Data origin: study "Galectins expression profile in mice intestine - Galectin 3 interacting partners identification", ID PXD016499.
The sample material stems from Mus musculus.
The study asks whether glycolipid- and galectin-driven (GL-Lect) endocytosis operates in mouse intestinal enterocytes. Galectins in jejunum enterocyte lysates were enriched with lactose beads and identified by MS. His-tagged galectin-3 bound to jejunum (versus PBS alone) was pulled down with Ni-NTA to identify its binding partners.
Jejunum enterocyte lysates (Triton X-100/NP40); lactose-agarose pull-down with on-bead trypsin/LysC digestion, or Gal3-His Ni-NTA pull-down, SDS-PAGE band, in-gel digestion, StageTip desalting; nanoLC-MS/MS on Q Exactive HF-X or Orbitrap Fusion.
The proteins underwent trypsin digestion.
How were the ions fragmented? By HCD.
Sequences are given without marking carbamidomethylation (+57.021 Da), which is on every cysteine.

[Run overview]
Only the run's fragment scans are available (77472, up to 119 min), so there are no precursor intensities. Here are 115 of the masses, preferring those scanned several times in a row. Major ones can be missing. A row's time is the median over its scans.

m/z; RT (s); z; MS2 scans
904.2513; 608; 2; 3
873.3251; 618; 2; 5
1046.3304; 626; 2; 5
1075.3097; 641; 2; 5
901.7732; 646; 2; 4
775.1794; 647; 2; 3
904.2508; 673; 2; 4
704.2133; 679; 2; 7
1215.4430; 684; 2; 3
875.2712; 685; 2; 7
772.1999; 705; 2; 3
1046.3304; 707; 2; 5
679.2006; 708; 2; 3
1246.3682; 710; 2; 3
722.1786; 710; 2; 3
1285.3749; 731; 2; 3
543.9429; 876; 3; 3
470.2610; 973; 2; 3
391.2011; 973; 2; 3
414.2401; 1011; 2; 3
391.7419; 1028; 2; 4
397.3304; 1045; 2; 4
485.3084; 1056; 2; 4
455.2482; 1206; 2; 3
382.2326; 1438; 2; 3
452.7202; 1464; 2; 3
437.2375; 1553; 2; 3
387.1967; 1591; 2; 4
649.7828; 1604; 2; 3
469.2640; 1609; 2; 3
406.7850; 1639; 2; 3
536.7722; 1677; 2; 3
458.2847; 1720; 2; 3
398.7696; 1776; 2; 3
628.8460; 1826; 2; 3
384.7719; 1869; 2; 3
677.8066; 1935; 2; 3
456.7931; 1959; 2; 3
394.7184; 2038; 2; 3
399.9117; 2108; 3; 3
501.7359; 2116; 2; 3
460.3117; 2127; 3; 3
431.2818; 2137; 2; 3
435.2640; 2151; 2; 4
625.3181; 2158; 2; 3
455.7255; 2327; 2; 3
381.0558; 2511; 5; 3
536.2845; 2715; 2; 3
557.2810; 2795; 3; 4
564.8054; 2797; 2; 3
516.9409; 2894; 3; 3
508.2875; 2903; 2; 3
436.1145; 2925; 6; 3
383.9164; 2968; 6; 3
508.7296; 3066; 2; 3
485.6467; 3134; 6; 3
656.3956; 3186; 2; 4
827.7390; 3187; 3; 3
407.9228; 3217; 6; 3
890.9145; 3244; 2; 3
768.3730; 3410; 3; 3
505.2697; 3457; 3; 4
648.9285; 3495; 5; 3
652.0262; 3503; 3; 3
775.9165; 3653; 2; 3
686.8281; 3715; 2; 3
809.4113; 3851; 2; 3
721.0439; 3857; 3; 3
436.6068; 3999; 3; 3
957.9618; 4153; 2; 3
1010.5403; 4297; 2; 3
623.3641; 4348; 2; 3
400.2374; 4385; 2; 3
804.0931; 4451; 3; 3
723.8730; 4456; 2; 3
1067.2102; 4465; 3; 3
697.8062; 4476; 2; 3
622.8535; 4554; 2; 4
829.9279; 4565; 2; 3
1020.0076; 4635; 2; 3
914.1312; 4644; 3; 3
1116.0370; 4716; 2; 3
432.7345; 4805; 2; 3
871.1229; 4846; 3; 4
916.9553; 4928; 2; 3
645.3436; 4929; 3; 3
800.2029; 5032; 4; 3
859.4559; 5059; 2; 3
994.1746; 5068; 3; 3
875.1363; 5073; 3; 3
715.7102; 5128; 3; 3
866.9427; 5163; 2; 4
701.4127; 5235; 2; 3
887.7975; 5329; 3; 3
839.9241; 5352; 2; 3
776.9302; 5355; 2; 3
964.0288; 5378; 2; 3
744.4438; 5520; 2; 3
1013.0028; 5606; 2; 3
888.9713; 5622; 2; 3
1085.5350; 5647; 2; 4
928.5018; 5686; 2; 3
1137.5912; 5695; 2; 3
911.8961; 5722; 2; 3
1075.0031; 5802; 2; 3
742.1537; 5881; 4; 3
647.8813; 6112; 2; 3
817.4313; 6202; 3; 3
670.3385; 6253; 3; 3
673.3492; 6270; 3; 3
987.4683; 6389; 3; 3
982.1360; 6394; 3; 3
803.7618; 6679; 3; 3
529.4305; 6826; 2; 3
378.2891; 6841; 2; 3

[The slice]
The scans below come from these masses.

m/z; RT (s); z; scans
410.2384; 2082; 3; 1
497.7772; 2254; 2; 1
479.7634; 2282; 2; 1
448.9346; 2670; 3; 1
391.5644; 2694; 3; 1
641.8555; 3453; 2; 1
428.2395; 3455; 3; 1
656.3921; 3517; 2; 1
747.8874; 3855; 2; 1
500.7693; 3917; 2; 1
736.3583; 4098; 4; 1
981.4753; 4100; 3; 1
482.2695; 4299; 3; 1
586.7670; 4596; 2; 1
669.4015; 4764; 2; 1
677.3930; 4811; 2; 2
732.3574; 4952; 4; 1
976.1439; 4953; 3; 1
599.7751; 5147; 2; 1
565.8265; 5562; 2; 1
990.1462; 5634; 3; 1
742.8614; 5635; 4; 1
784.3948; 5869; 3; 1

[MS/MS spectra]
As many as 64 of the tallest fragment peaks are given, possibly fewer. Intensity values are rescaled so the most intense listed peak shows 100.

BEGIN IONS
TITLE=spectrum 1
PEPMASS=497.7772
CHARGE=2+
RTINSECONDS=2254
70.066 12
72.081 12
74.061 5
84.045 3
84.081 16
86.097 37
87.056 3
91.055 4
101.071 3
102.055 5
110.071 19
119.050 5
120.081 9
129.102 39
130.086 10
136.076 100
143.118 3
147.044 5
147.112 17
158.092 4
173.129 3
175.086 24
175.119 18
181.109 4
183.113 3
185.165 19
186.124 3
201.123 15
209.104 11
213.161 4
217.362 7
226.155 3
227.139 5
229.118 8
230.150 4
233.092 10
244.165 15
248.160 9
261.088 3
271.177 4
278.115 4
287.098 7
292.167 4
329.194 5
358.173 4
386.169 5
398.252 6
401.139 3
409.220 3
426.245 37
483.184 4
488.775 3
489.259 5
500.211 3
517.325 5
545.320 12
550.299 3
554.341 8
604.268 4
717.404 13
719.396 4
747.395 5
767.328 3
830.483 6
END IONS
Putative IDs: no peptide assigned
A peptide near this m/z would explain some peaks: YNGDNVIYKPPGR [z=3] - y1+ 175.12, b2+ 278.12, y3+ 329.19, y4+ 426.25, y5+ 554.34, y6+ 717.40, y7+ 830.48

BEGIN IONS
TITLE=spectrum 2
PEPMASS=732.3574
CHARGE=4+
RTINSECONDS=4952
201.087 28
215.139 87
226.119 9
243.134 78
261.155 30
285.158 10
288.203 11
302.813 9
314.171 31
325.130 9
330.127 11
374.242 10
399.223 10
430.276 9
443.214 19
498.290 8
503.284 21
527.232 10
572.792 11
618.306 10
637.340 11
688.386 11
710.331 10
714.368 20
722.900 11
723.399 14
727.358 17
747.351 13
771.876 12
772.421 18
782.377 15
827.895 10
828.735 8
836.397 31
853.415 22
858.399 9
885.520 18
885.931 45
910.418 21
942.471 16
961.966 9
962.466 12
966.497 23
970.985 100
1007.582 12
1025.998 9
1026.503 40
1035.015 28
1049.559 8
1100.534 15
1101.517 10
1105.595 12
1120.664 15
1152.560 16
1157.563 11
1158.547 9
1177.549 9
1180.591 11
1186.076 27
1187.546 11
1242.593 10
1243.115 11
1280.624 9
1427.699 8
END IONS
Putative IDs:
1. LEAELGNMQGLVEDFKNKYEDEINK (99%)
Peak annotations:
201.09,int(EA)
215.14,a2+
243.13,b2+
261.16,y2+
285.16,int(LGN)
314.17,b3+
330.13,int(EAE)
374.24,y3+
399.22,int(GLVE)
443.21,b4+
503.28,y4+
618.31,y5+
710.33,b7-NH3+
714.37,y11++
727.36,b7+
747.35,y6+
771.88,y12++
827.90,y13-NH3++
828.74,y21+++
836.40,y13++
858.40,b8+
885.93,y14++
910.42,y7+
942.47,y15++
961.97,y16-H2O++
962.47,y16-NH3++
970.99,y16++
1026.00,y17-H2O++
1026.50,y17-NH3++
1035.02,y17++
1100.53,y18++
1152.56,y9+
1157.56,y19++
1177.55,y20-NH3++
1186.08,y20++
1242.59,y21++
1280.62,y10+
1427.70,y11+

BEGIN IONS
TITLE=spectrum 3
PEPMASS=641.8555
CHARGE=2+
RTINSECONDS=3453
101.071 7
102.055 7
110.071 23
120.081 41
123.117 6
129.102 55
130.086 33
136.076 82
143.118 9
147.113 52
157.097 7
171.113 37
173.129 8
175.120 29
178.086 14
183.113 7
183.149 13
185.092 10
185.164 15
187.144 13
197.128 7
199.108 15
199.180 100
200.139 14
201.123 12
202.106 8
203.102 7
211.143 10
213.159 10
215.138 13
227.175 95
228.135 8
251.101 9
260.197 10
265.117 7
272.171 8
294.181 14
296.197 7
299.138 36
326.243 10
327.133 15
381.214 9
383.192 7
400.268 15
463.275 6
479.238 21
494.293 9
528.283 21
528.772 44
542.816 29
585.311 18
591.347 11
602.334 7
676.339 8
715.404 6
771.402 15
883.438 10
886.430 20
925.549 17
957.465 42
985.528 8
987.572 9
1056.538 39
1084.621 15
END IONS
Putative IDs:
1. LLVADKDFSFK (99%)
Peak annotations:
120.08,imm(F)
129.10,y1-H2O+
130.09,y1-NH3+
143.12,int(VA-CO)
147.11,y1+
171.11,int(VA)
185.16,int(LV-CO)
199.18,a2+
213.16,int(LV)
227.18,b2+
294.18,y2+
326.24,b3+
381.21,y3+
479.24,y8++
494.29,b5-H2O+
528.28,y4+
528.77,y9++
585.31,y10++
771.40,y6+
886.43,y7+
957.47,y8+
1056.54,y9+

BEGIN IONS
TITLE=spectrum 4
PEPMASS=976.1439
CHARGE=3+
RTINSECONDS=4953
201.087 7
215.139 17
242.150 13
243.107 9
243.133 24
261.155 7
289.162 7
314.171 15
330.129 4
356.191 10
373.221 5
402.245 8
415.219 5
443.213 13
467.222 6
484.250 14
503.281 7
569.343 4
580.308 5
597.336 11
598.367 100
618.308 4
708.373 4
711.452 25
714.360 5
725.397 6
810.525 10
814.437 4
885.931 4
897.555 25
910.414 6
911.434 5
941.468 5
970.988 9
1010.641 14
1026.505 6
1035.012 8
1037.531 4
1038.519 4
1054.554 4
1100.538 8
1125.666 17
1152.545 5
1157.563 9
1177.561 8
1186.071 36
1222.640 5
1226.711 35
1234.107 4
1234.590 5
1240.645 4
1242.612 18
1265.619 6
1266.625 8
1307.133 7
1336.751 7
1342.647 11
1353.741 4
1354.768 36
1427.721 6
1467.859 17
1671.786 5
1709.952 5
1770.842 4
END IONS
The same neutral mass as scan 2, in a different charge state and at about the same time. Shared peaks include that scan's y11++, y14++, y16++, y17++, y18++, y19++, y20++ and y21++.
Putative IDs:
1. LEAELGNMQGLVEDFKNKYEDEINK (99%)
Peak annotations:
215.14,a2+
243.13,b2+
261.16,y2+
314.17,b3+
330.13,int(EAE)
415.22,a4+
443.21,b4+
503.28,y4+
618.31,y5+
714.36,y11++
885.93,y14++
910.41,y7+
970.99,y16++
1026.51,y17-NH3++
1035.01,y17++
1038.52,y8+
1100.54,y18++
1152.55,y9+
1157.56,y19++
1177.56,y20-NH3++
1186.07,y20++
1234.11,y21-NH3++
1242.61,y21++
1307.13,y22++
1342.65,y23++
1427.72,y11+
1671.79,y13+
1770.84,y14+
Looks chimeric with: LQNQLQTDLSVIPVINR [z=2] - b2+ 242.15, y2+ 289.16, b3+ 356.19, y3+ 402.25, b4+ 484.25, b5+ 597.34, y5+ 598.37, y6+ 711.45, b6+ 725.40, y8+ 897.56, b8+ 941.47, y9+ 1010.64, b9+ 1054.55, y10+ 1125.67, y11+ 1226.71, b11+ 1240.65, b12+ 1353.74, y12+ 1354.77, y13+ 1467.86, y15+ 1709.95

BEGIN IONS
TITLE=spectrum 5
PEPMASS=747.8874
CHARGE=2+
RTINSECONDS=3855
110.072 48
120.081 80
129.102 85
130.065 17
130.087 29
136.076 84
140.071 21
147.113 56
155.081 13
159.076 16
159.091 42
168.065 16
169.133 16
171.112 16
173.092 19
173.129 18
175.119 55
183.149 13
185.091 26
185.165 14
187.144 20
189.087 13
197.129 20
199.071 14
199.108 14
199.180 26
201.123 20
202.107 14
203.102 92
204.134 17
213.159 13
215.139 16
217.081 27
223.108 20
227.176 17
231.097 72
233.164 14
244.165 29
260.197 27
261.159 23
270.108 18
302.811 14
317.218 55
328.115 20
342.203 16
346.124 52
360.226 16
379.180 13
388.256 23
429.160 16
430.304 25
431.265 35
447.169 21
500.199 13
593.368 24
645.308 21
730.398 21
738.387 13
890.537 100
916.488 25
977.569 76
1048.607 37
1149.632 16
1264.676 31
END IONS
Putative IDs:
1. TEDTASPSIYIGLK (99%)
Peak annotations:
129.10,y1-H2O+
130.09,y1-NH3+
136.08,imm(Y)
147.11,y1+
155.08,int(TA-H2O)
159.08,int(AS)
171.11,int(IG)
173.09,int(TA)
173.13,int(SI-CO)
185.09,int(SP)
189.09,int(DT-CO)
199.07,int(DT-H2O)
201.12,int(SI)
203.10,a2+
217.08,int(DT)
231.10,b2+
260.20,y2+
317.22,y3+
328.12,b3-H2O+
346.12,b3+
429.16,b4-H2O+
430.30,y4+
447.17,b4+
500.20,b5-H2O+
593.37,y5+
890.54,y8+
977.57,y9+
1048.61,y10+
1149.63,y11+
1264.68,y12+

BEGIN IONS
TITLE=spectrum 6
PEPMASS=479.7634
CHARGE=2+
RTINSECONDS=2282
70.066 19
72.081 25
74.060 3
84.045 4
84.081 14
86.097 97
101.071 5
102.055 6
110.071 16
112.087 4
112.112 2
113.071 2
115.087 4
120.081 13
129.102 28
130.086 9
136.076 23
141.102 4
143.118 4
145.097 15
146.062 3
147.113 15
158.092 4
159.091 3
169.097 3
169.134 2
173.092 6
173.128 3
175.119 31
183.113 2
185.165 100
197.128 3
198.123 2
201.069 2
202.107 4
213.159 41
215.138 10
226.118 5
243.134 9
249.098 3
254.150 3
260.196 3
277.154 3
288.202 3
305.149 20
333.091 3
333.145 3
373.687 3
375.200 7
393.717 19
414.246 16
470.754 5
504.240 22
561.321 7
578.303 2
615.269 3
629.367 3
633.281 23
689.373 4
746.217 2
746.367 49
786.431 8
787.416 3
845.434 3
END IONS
Putative IDs:
1. LVIEEAER (99%)
Peak annotations:
72.08,imm(V)
84.05,imm(E-H2O)
86.10,imm(L/I)
102.06,imm(E)
112.09,imm(R-NH3)
158.09,y1-NH3+
175.12,y1+
185.17,a2+
213.16,b2+
215.14,int(IE-CO)
243.13,int(IE)
373.69,y6++
375.20,y3+
470.75,precursor-H2O++
504.24,y4+
615.27,y5-H2O+
633.28,y5+
746.37,y6+
845.43,y7+

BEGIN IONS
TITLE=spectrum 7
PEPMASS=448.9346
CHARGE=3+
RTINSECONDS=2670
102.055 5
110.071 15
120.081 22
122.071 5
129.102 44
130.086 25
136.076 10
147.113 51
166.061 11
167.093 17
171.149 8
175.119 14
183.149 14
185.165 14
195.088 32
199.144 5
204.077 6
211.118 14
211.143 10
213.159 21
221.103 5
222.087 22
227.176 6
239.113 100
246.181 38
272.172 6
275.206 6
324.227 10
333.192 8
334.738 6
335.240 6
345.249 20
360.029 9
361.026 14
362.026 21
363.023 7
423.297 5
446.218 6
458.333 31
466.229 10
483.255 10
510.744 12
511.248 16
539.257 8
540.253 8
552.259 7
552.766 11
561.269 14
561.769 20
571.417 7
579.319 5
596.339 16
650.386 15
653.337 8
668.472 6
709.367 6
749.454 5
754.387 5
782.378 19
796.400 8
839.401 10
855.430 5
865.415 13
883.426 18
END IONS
Putative IDs:
1. KPEQIVDFLKK (99%)
Peak annotations:
102.06,imm(E)
120.08,imm(F)
129.10,y1-H2O+
130.09,y1-NH3+
147.11,y1+
275.21,y2+
466.23,b4-NH3+
483.26,b4+
596.34,b5+
650.39,y5+
749.45,y6+
Looks chimeric with: THPGNRDLETPIIVVK [z=4] - b2+ 239.11, y2+ 246.18, y3+ 345.25, y4+ 458.33, y5+ 571.42, y6+ 668.47

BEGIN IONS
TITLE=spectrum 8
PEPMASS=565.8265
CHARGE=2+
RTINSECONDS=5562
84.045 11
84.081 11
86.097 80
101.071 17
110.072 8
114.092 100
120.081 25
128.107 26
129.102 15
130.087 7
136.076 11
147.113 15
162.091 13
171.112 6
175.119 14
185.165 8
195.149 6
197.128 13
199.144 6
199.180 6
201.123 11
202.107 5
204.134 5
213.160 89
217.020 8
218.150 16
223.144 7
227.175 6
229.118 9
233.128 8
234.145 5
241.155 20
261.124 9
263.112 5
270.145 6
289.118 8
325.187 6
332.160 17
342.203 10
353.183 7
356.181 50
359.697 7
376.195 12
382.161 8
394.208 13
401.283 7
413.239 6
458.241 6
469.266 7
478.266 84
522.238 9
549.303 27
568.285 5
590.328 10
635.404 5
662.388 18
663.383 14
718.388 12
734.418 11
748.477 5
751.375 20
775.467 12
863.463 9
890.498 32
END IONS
Putative IDs:
1. [Acetyl]-VVDLLAPYAK (85%)
Peak annotations:
84.08,imm(K-NH3)
86.10,imm(L/I)
114.09,a1+
129.10,y1-H2O+
130.09,y1-NH3+
136.08,imm(Y)
147.11,y1+
199.18,int(LL-CO)
201.12,y2-NH3+
213.16,a2+
218.15,y2+
223.14,b2-H2O+
227.18,int(LL)
229.12,int(DL)
233.13,int(PY-CO)
241.16,b2+
261.12,int(PY)
332.16,int(APY)
342.20,int(DLL)
356.18,b3+
413.24,int(DLLA)
469.27,b4+
478.27,y4+
549.30,y5+
662.39,y6+
775.47,y7+
890.50,y8+

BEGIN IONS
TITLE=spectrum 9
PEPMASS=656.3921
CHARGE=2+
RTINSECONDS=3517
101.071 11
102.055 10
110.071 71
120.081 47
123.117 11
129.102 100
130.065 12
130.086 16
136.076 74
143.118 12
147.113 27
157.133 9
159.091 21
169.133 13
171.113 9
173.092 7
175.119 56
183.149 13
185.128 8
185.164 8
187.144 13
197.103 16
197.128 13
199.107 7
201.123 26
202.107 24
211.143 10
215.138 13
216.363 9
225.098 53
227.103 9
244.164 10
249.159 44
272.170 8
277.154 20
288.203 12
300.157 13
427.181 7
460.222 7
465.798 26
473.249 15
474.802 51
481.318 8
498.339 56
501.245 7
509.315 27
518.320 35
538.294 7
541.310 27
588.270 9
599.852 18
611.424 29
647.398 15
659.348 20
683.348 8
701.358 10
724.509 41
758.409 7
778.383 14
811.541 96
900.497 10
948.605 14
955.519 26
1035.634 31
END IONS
Putative IDs:
1. IYSHSLLPIIR (99%)
Peak annotations:
110.07,imm(H)
136.08,imm(Y)
175.12,y1+
183.15,int(LP-CO)
197.10,int(SH-CO)
201.12,int(SL)
211.14,int(LP)
225.10,int(SH)
249.16,a2+
277.15,b2+
288.20,y2+
465.80,y8-H2O++
473.25,a4+
474.80,y8++
481.32,y4-NH3+
498.34,y4+
501.25,b4+
509.32,y9-H2O++
518.32,y9++
599.85,y10++
611.42,y5+
683.35,b6-H2O+
701.36,b6+
724.51,y6+
811.54,y7+
948.61,y8+
1035.63,y9+

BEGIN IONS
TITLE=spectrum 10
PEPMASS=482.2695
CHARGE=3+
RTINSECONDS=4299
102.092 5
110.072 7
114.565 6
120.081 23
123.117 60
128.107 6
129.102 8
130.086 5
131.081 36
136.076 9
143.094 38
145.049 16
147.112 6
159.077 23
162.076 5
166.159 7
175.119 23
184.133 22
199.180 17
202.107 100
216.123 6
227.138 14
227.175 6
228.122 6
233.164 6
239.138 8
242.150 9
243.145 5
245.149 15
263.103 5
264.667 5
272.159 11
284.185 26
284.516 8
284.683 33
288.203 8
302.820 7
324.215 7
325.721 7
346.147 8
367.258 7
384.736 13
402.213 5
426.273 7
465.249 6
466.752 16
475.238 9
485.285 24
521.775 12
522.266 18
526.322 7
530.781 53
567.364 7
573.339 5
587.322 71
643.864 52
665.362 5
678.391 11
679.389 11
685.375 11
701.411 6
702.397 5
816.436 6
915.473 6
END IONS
Putative IDs:
1. SALLQMVEELRR (99%)
Peak annotations:
131.08,a2+
159.08,b2+
175.12,y1+
272.16,b3+
426.27,int(ALLQ)
466.75,y7++
521.78,y8-H2O++
522.27,y8-NH3++
530.78,y8++
587.32,y9++
643.86,y10++
679.39,y11++
915.47,y7-NH3+

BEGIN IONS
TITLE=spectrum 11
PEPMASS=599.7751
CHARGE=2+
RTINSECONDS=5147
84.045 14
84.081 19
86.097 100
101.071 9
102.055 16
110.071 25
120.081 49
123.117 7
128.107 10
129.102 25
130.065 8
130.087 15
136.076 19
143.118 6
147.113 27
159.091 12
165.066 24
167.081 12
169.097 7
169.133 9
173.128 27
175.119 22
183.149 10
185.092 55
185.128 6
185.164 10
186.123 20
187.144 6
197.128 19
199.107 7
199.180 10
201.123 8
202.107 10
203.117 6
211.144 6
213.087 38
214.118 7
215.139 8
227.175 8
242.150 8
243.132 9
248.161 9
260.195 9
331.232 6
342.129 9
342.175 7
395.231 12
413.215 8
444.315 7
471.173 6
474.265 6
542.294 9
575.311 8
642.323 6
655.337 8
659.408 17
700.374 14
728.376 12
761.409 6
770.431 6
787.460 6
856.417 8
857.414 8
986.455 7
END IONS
Putative IDs:
1. [Delta:H(2)C(2)]-DAEEWFFTK (85%)
Peak annotations:
84.05,imm(E-H2O)
84.08,imm(K-NH3)
102.06,imm(E)
120.08,imm(F)
129.10,y1-H2O+
130.09,y1-NH3+
147.11,y1+
159.09,imm(W)
185.09,a2+
213.09,b2+
248.16,y2+
342.13,b3+
395.23,y3+
471.17,b4+
542.29,y4+
728.38,y5+
857.41,y6+
986.46,y7+

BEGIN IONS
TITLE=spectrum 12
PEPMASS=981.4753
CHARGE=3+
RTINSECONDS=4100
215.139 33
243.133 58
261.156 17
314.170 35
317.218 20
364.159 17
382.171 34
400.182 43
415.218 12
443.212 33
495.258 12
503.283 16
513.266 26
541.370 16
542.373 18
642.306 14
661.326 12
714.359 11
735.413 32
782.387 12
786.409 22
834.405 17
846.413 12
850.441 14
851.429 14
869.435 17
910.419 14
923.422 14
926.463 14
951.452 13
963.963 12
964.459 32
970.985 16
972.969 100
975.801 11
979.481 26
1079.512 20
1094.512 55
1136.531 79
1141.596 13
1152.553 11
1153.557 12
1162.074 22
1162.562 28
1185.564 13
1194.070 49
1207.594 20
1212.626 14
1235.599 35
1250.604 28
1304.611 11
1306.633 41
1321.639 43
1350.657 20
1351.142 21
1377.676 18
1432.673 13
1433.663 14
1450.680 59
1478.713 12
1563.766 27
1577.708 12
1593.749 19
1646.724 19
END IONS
Compared with scan 4, the neutral mass is about 15.99 Da heavier. The peaks in common include scan 4's b3+, b4+, y2+, y4+, y7+, y9+, y11++ and y16++. Shifted by that mass, divided by the ion's charge: scan 4's y20++ to 1194.07, y21++ to 1250.60, y23++ to 1350.66.
Putative IDs:
1. LEAELGNM[Oxidation]QGLVEDFKNKYEDEINK (90%)
Peak annotations:
215.14,a2+
243.13,b2+
261.16,y2+
314.17,b3+
415.22,a4+
443.21,b4+
503.28,y4+
714.36,y11++
910.42,y7+
970.99,y16++
975.80,precursor-NH3+++
1152.55,y9+
1153.56,y9+ 13C
1185.56,y20-NH3++
1194.07,y20++
1250.60,y21++
1350.66,y23++
Looks chimeric with: GPHLVQSDGTVPFWAHAGNAIPSADQIR [z=3] - y7+ 786.41, b8+ 834.41, y11+ 1141.60, y12+ 1212.63

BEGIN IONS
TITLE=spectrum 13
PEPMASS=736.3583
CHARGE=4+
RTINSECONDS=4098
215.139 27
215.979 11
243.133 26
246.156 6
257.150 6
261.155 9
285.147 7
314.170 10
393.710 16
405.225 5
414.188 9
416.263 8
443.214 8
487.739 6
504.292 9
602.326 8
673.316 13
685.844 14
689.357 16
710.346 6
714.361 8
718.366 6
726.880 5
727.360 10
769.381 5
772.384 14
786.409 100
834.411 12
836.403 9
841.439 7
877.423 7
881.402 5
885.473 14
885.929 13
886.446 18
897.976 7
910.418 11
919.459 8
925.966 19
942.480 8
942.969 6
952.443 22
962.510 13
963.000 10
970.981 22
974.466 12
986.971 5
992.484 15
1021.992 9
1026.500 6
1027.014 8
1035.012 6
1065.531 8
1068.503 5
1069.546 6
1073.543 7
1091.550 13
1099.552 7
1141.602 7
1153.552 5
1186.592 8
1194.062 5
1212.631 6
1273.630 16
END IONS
The same neutral mass as scan 12, at another charge and at about the same time. Shared peaks include scan 12's b2+, b3+, b4+, y2+, y7+, y11++, y16++ and y20++.
Putative IDs:
1. LEAELGNM[Oxidation]QGLVEDFKNKYEDEINK (99%)
Peak annotations:
215.14,a2+
243.13,b2+
261.16,y2+
314.17,b3+
443.21,b4+
714.36,y11++
727.36,b7+
836.40,y13++
877.42,y14-NH3++
885.93,y14++
910.42,y7+
942.48,y15++
970.98,y16++
1026.50,y17-NH3++
1035.01,y17++
1194.06,y20++
Looks chimeric with: GPHLVQSDGTVPFWAHAGNAIPSADQIR [z=4] - b4+ 405.23, y3+ 416.26, b5+ 504.29, y5+ 602.33, y6+ 689.36, y7+ 786.41, b8+ 834.41, b10+ 992.48, b11+ 1091.55, y11+ 1141.60, y12+ 1212.63

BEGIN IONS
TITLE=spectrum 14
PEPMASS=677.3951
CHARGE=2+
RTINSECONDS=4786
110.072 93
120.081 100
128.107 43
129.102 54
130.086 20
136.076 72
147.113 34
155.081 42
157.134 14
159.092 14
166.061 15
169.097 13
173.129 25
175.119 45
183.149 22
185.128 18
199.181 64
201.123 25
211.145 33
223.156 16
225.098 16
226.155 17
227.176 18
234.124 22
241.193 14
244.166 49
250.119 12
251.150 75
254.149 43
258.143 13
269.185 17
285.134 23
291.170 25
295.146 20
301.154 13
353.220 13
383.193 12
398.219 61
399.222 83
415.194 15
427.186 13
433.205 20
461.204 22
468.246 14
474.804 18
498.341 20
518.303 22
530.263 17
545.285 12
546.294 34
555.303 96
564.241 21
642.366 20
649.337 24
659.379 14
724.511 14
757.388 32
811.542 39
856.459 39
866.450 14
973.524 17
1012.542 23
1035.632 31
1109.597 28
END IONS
Putative IDs:
1. [Acetyl]-IYSHSLLPIIR (35%)
Peak annotations:
110.07,imm(H)
128.11,a1+
136.08,imm(Y)
175.12,y1+
291.17,a2+
301.15,b2-H2O+
474.80,y8++
498.34,y4+
724.51,y6+
811.54,y7+
856.46,b7+
1035.63,y9+

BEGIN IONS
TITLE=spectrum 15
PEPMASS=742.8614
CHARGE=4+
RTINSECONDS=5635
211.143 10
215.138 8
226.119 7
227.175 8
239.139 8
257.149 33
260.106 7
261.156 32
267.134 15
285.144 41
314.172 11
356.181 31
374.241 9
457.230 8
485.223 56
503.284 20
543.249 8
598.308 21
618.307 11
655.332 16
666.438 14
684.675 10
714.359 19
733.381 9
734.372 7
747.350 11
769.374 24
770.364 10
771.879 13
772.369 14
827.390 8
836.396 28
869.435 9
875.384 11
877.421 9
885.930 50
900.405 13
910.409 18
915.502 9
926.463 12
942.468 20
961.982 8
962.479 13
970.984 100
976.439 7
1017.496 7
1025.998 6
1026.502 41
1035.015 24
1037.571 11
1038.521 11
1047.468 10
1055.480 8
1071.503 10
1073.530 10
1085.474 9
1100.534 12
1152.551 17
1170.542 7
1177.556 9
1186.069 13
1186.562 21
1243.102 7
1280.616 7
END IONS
Relative to scan 4, this peptide measures about 42.01 Da heavier. The peaks in common include that scan's y8+, y9+, y11++, y14++, y16++, y17++, y18++ and y20++. Shifted by that mass: scan 4's b2+ to 285.14, b3+ to 356.18, b4+ to 485.22.
Putative IDs:
1. [Acetyl]-LEAELGNMQGLVEDFKNKYEDEINK (90%)
Peak annotations:
257.15,a2+
260.11,int(MQ)
261.16,y2+
267.13,b2-H2O+
285.14,b2+
314.17,int(AEL)
356.18,b3+
374.24,y3+
457.23,a4+
485.22,b4+
503.28,y4+
598.31,b5+
618.31,y5+
655.33,b6+
714.36,y11++
747.35,y6+
769.37,b7+
771.88,y12++
827.39,y13-H2O++
836.40,y13++
877.42,y14-NH3++
885.93,y14++
900.41,b8+
910.41,y7+
942.47,y15++
961.98,y16-H2O++
962.48,y16-NH3++
970.98,y16++
1026.00,y17-H2O++
1026.50,y17-NH3++
1035.02,y17++
1038.52,y8+
1085.47,b10+
1100.53,y18++
1152.55,y9+
1177.56,y20-NH3++
1186.07,y20++
1186.56,y20++ 13C
1280.62,b12-NH3+

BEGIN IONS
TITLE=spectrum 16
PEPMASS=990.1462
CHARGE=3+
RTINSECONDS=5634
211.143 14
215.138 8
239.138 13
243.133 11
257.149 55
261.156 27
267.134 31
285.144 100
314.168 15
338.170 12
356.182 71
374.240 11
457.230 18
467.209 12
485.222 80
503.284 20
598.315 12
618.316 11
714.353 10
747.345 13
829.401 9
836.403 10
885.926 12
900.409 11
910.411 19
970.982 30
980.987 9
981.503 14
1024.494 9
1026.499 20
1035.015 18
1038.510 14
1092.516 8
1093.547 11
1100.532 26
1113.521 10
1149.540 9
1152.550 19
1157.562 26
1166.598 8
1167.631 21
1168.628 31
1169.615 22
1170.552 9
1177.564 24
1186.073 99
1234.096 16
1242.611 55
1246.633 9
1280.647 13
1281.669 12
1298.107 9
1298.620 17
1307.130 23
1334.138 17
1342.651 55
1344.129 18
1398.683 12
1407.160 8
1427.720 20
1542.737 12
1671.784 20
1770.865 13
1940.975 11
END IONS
Same neutral mass as scan 15, at another charge and at about the same time. The peaks in common include that scan's y9+, y11++, y13++, y14++, y16++, y17++, y18++ and y20++.
Putative IDs:
1. [Acetyl]-LEAELGNMQGLVEDFKNKYEDEINK (85%)
Peak annotations:
215.14,int(EL-CO)
243.13,int(EL)
257.15,a2+
261.16,y2+
267.13,b2-H2O+
285.14,b2+
314.17,int(AEL)
338.17,b3-H2O+
356.18,b3+
374.24,y3+
457.23,a4+
467.21,b4-H2O+
485.22,b4+
503.28,y4+
598.32,b5+
618.32,y5+
714.35,y11++
747.35,y6+
836.40,y13++
885.93,y14++
900.41,b8+
910.41,y7+
970.98,y16++
1026.50,y17-NH3++
1035.02,y17++
1038.51,y8+
1100.53,y18++
1152.55,y9+
1157.56,y19++
1177.56,y20-NH3++
1186.07,y20++
1234.10,y21-NH3++
1242.61,y21++
1280.65,y10+
1298.11,b22++
1298.62,y22-NH3++
1307.13,y22++
1334.14,y23-NH3++
1342.65,y23++
1398.68,y24-NH3++
1407.16,y24++
1427.72,y11+
1542.74,y12+
1671.78,y13+
1770.87,y14+
1940.98,y16+

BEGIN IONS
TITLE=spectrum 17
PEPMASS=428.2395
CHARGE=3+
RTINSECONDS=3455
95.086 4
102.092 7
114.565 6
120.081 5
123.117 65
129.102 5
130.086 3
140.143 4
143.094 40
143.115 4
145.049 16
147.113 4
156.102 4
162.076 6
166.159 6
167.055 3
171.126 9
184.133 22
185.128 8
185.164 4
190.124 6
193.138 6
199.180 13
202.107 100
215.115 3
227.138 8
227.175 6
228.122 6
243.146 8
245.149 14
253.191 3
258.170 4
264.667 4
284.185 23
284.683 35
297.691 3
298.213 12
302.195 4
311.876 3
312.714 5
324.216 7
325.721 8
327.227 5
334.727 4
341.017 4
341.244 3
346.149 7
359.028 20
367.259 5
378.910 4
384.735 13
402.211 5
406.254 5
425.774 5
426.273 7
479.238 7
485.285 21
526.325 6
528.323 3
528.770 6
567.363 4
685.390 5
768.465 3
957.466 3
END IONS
Same neutral mass as scan 3, at another charge and at about the same time. The peaks in common include that scan's b2+, y1+, y8+, y8++ and y9++.
Putative IDs:
1. LLVADKDFSFK (90%)
Peak annotations:
120.08,imm(F)
129.10,y1-H2O+
130.09,y1-NH3+
147.11,y1+
199.18,a2+
227.18,b2+
479.24,y8++
528.77,y9++
957.47,y8+

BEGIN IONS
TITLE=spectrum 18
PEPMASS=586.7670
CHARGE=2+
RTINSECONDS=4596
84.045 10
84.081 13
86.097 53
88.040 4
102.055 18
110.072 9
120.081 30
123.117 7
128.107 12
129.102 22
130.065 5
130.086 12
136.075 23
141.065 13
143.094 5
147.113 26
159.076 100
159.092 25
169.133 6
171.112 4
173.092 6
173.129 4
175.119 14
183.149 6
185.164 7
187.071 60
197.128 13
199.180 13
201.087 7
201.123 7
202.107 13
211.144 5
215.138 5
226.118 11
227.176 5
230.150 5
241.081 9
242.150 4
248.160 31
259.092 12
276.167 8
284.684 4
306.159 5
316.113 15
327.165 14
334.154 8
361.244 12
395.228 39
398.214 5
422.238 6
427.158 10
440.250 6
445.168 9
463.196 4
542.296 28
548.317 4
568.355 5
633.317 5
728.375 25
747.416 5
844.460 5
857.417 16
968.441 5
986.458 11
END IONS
Against scan 11, the neutral mass is about 26.02 Da lighter. Shared peaks include scan 11's y1+, y2+, y3+, y4+, y5+, y6+ and y7+. Moved by the same mass: scan 11's b2+ to 187.07, b3+ to 316.11.
Putative IDs:
1. DAEEWFFTK (99%)
Peak annotations:
84.05,imm(E-H2O)
84.08,imm(K-NH3)
88.04,a1+
102.06,imm(E)
120.08,imm(F)
129.10,y1-H2O+
130.09,y1-NH3+
147.11,y1+
159.08,a2+
159.09,imm(W)
173.09,int(AE-CO)
187.07,b2+
201.09,int(AE)
230.15,y2-H2O+
241.08,int(EE-H2O)
248.16,y2+
259.09,int(EE)
306.16,int(WF-CO)
316.11,b3+
334.15,int(WF)
395.23,y3+
427.16,int(EEW-H2O)
445.17,int(EEW)
463.20,int(EWF)
542.30,y4+
728.38,y5+
857.42,y6+
968.44,y7-H2O+
986.46,y7+

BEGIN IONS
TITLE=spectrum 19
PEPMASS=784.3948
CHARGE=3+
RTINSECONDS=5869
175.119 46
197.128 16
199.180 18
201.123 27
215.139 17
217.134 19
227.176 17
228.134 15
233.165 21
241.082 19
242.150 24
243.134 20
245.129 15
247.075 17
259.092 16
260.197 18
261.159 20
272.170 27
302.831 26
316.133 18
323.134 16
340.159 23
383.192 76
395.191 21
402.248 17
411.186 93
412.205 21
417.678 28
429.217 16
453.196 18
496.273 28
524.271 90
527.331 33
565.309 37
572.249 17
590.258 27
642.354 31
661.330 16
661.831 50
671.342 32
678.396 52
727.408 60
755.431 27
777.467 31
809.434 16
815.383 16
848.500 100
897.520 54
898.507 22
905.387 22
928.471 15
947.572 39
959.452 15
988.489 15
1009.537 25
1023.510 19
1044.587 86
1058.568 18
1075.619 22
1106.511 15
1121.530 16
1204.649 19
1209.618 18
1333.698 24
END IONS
Putative IDs:
1. [Delta:H(2)C(2)]-QGQYSPM[Oxidation]AIEEQVAVIYAGVR (80%)
Peak annotations:
175.12,y1+
228.13,int(AGV)
316.13,int(PM[Oxidation]A)
323.13,b3-NH3+
340.16,b3+
402.25,y4+
429.22,int(PM[Oxidation]AI)
565.31,y5+
572.25,b5-H2O+
590.26,b5+
671.34,y18+++
678.40,y6+
777.47,y7+
848.50,y8+
905.39,b8+
947.57,y9+
1075.62,y10+
1204.65,y11+
1333.70,y12+

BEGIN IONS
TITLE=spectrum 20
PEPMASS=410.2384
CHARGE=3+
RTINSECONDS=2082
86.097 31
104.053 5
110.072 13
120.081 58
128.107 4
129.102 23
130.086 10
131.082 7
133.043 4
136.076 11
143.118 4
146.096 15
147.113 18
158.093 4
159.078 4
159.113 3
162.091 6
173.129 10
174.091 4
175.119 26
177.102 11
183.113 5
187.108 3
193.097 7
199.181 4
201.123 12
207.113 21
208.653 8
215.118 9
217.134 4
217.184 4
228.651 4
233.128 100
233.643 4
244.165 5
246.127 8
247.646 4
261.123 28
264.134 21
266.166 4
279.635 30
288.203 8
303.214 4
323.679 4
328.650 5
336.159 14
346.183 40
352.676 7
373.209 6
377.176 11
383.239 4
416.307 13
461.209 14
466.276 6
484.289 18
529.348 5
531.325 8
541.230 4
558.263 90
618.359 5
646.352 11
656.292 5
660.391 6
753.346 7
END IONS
Putative IDs:
1. [Delta:H(2)C(2)]-SRLTVDDIRK (60%)
Peak annotations:
86.10,imm(L/I)
129.10,y1-H2O+
130.09,y1-NH3+
147.11,y1+
208.65,y3++
233.64,b4-H2O++
266.17,y4++
303.21,y2+
323.68,y5++
373.21,y6++
383.24,b3+
466.28,b4-H2O+
484.29,b4+
531.33,y4+
646.35,y5+

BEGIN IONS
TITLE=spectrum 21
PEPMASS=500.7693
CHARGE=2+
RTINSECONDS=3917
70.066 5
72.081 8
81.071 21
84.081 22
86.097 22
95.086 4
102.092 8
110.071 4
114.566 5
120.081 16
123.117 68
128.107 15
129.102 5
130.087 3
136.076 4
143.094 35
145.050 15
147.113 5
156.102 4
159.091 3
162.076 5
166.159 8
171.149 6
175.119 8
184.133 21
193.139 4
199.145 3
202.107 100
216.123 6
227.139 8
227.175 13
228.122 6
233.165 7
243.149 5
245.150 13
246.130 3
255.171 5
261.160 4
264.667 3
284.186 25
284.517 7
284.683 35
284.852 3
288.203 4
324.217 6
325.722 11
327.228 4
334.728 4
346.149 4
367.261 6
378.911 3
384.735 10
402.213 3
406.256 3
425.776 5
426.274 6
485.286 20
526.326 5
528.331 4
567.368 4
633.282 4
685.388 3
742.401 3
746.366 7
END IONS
Putative IDs:
1. [Acetyl]-LVIEEAER (30%)
Peak annotations:
72.08,imm(V)
86.10,imm(L/I)
128.11,a1+
156.10,b1+
175.12,y1+
227.18,a2+
255.17,b2+
633.28,y5+
746.37,y6+

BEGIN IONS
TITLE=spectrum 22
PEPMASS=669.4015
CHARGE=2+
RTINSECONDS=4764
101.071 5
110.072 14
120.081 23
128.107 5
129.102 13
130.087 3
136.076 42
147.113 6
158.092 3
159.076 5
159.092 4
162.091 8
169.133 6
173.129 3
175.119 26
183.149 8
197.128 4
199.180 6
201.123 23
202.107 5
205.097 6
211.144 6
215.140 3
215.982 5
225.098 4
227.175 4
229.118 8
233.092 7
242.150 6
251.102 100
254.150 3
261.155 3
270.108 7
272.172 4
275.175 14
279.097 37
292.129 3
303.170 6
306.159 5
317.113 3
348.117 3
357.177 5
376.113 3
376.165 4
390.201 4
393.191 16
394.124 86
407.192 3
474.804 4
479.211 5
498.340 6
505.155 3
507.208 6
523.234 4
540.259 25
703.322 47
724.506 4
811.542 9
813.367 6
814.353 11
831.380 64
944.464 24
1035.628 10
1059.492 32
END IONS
Against scan 9, this peptide measures about 26.02 Da heavier. Shared peaks include that scan's y1+, y4+, y6+, y7+, y8++ and y9+. Moved by the same mass: that scan's b2+ to 303.17.
Putative IDs:
1. [Delta:H(2)C(2)]-IYSHSLLPIIR (55%)
Peak annotations:
110.07,imm(H)
136.08,imm(Y)
158.09,y1-NH3+
175.12,y1+
275.18,a2+
303.17,b2+
390.20,b3+
474.80,y8++
498.34,y4+
724.51,y6+
811.54,y7+
1035.63,y9+

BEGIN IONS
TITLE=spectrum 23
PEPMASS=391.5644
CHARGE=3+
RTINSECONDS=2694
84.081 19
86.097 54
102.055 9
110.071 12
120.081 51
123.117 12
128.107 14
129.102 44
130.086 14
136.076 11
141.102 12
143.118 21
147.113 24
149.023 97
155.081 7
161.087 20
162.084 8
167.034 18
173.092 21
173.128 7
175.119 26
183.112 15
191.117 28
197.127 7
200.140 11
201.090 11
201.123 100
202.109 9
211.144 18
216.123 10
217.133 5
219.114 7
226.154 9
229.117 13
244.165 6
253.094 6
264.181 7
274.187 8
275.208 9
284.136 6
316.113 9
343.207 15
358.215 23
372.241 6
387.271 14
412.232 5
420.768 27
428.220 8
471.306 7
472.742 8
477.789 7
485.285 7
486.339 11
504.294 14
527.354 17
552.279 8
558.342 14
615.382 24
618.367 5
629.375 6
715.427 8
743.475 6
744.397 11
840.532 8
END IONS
Putative IDs:
1. AFNPKEVLVR (99%)
Peak annotations:
84.08,imm(K-NH3)
86.10,imm(L/I)
102.06,imm(E)
120.08,imm(F)
175.12,y1+
191.12,a2+
219.11,b2+
274.19,y2+
372.24,y6++
387.27,y3+
420.77,y7++
477.79,y8++
486.34,y4+
615.38,y5+
743.48,y6+
840.53,y7+
Looks chimeric with: NIEVPFKPAR [z=3] - y3+ 343.21, y4+ 471.31, y5+ 618.37, y6+ 715.43

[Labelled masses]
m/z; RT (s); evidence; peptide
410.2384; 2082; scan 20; [Delta:H(2)C(2)]-SRLTVDDIRK (uncertain)
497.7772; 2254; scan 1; not assigned
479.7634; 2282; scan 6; LVIEEAER
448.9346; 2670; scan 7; KPEQIVDFLKK
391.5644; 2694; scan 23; AFNPKEVLVR
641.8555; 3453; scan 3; LLVADKDFSFK
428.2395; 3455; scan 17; LLVADKDFSFK
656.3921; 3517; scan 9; IYSHSLLPIIR
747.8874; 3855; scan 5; TEDTASPSIYIGLK
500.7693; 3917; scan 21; [Acetyl]-LVIEEAER (only a guess)
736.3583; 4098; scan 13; LEAELGNM[Oxidation]QGLVEDFKNKYEDEINK
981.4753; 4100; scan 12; LEAELGNM[Oxidation]QGLVEDFKNKYEDEINK
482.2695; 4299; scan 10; SALLQMVEELRR
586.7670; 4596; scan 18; DAEEWFFTK
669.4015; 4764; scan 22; [Delta:H(2)C(2)]-IYSHSLLPIIR (uncertain)
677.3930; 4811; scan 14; [Acetyl]-IYSHSLLPIIR (only a guess)
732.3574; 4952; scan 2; LEAELGNMQGLVEDFKNKYEDEINK
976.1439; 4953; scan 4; LEAELGNMQGLVEDFKNKYEDEINK
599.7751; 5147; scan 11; [Delta:H(2)C(2)]-DAEEWFFTK
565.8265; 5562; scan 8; [Acetyl]-VVDLLAPYAK
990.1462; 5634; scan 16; [Acetyl]-LEAELGNMQGLVEDFKNKYEDEINK
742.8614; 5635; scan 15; [Acetyl]-LEAELGNMQGLVEDFKNKYEDEINK
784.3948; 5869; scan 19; [Delta:H(2)C(2)]-QGQYSPM[Oxidation]AIEEQVAVIYAGVR (uncertain)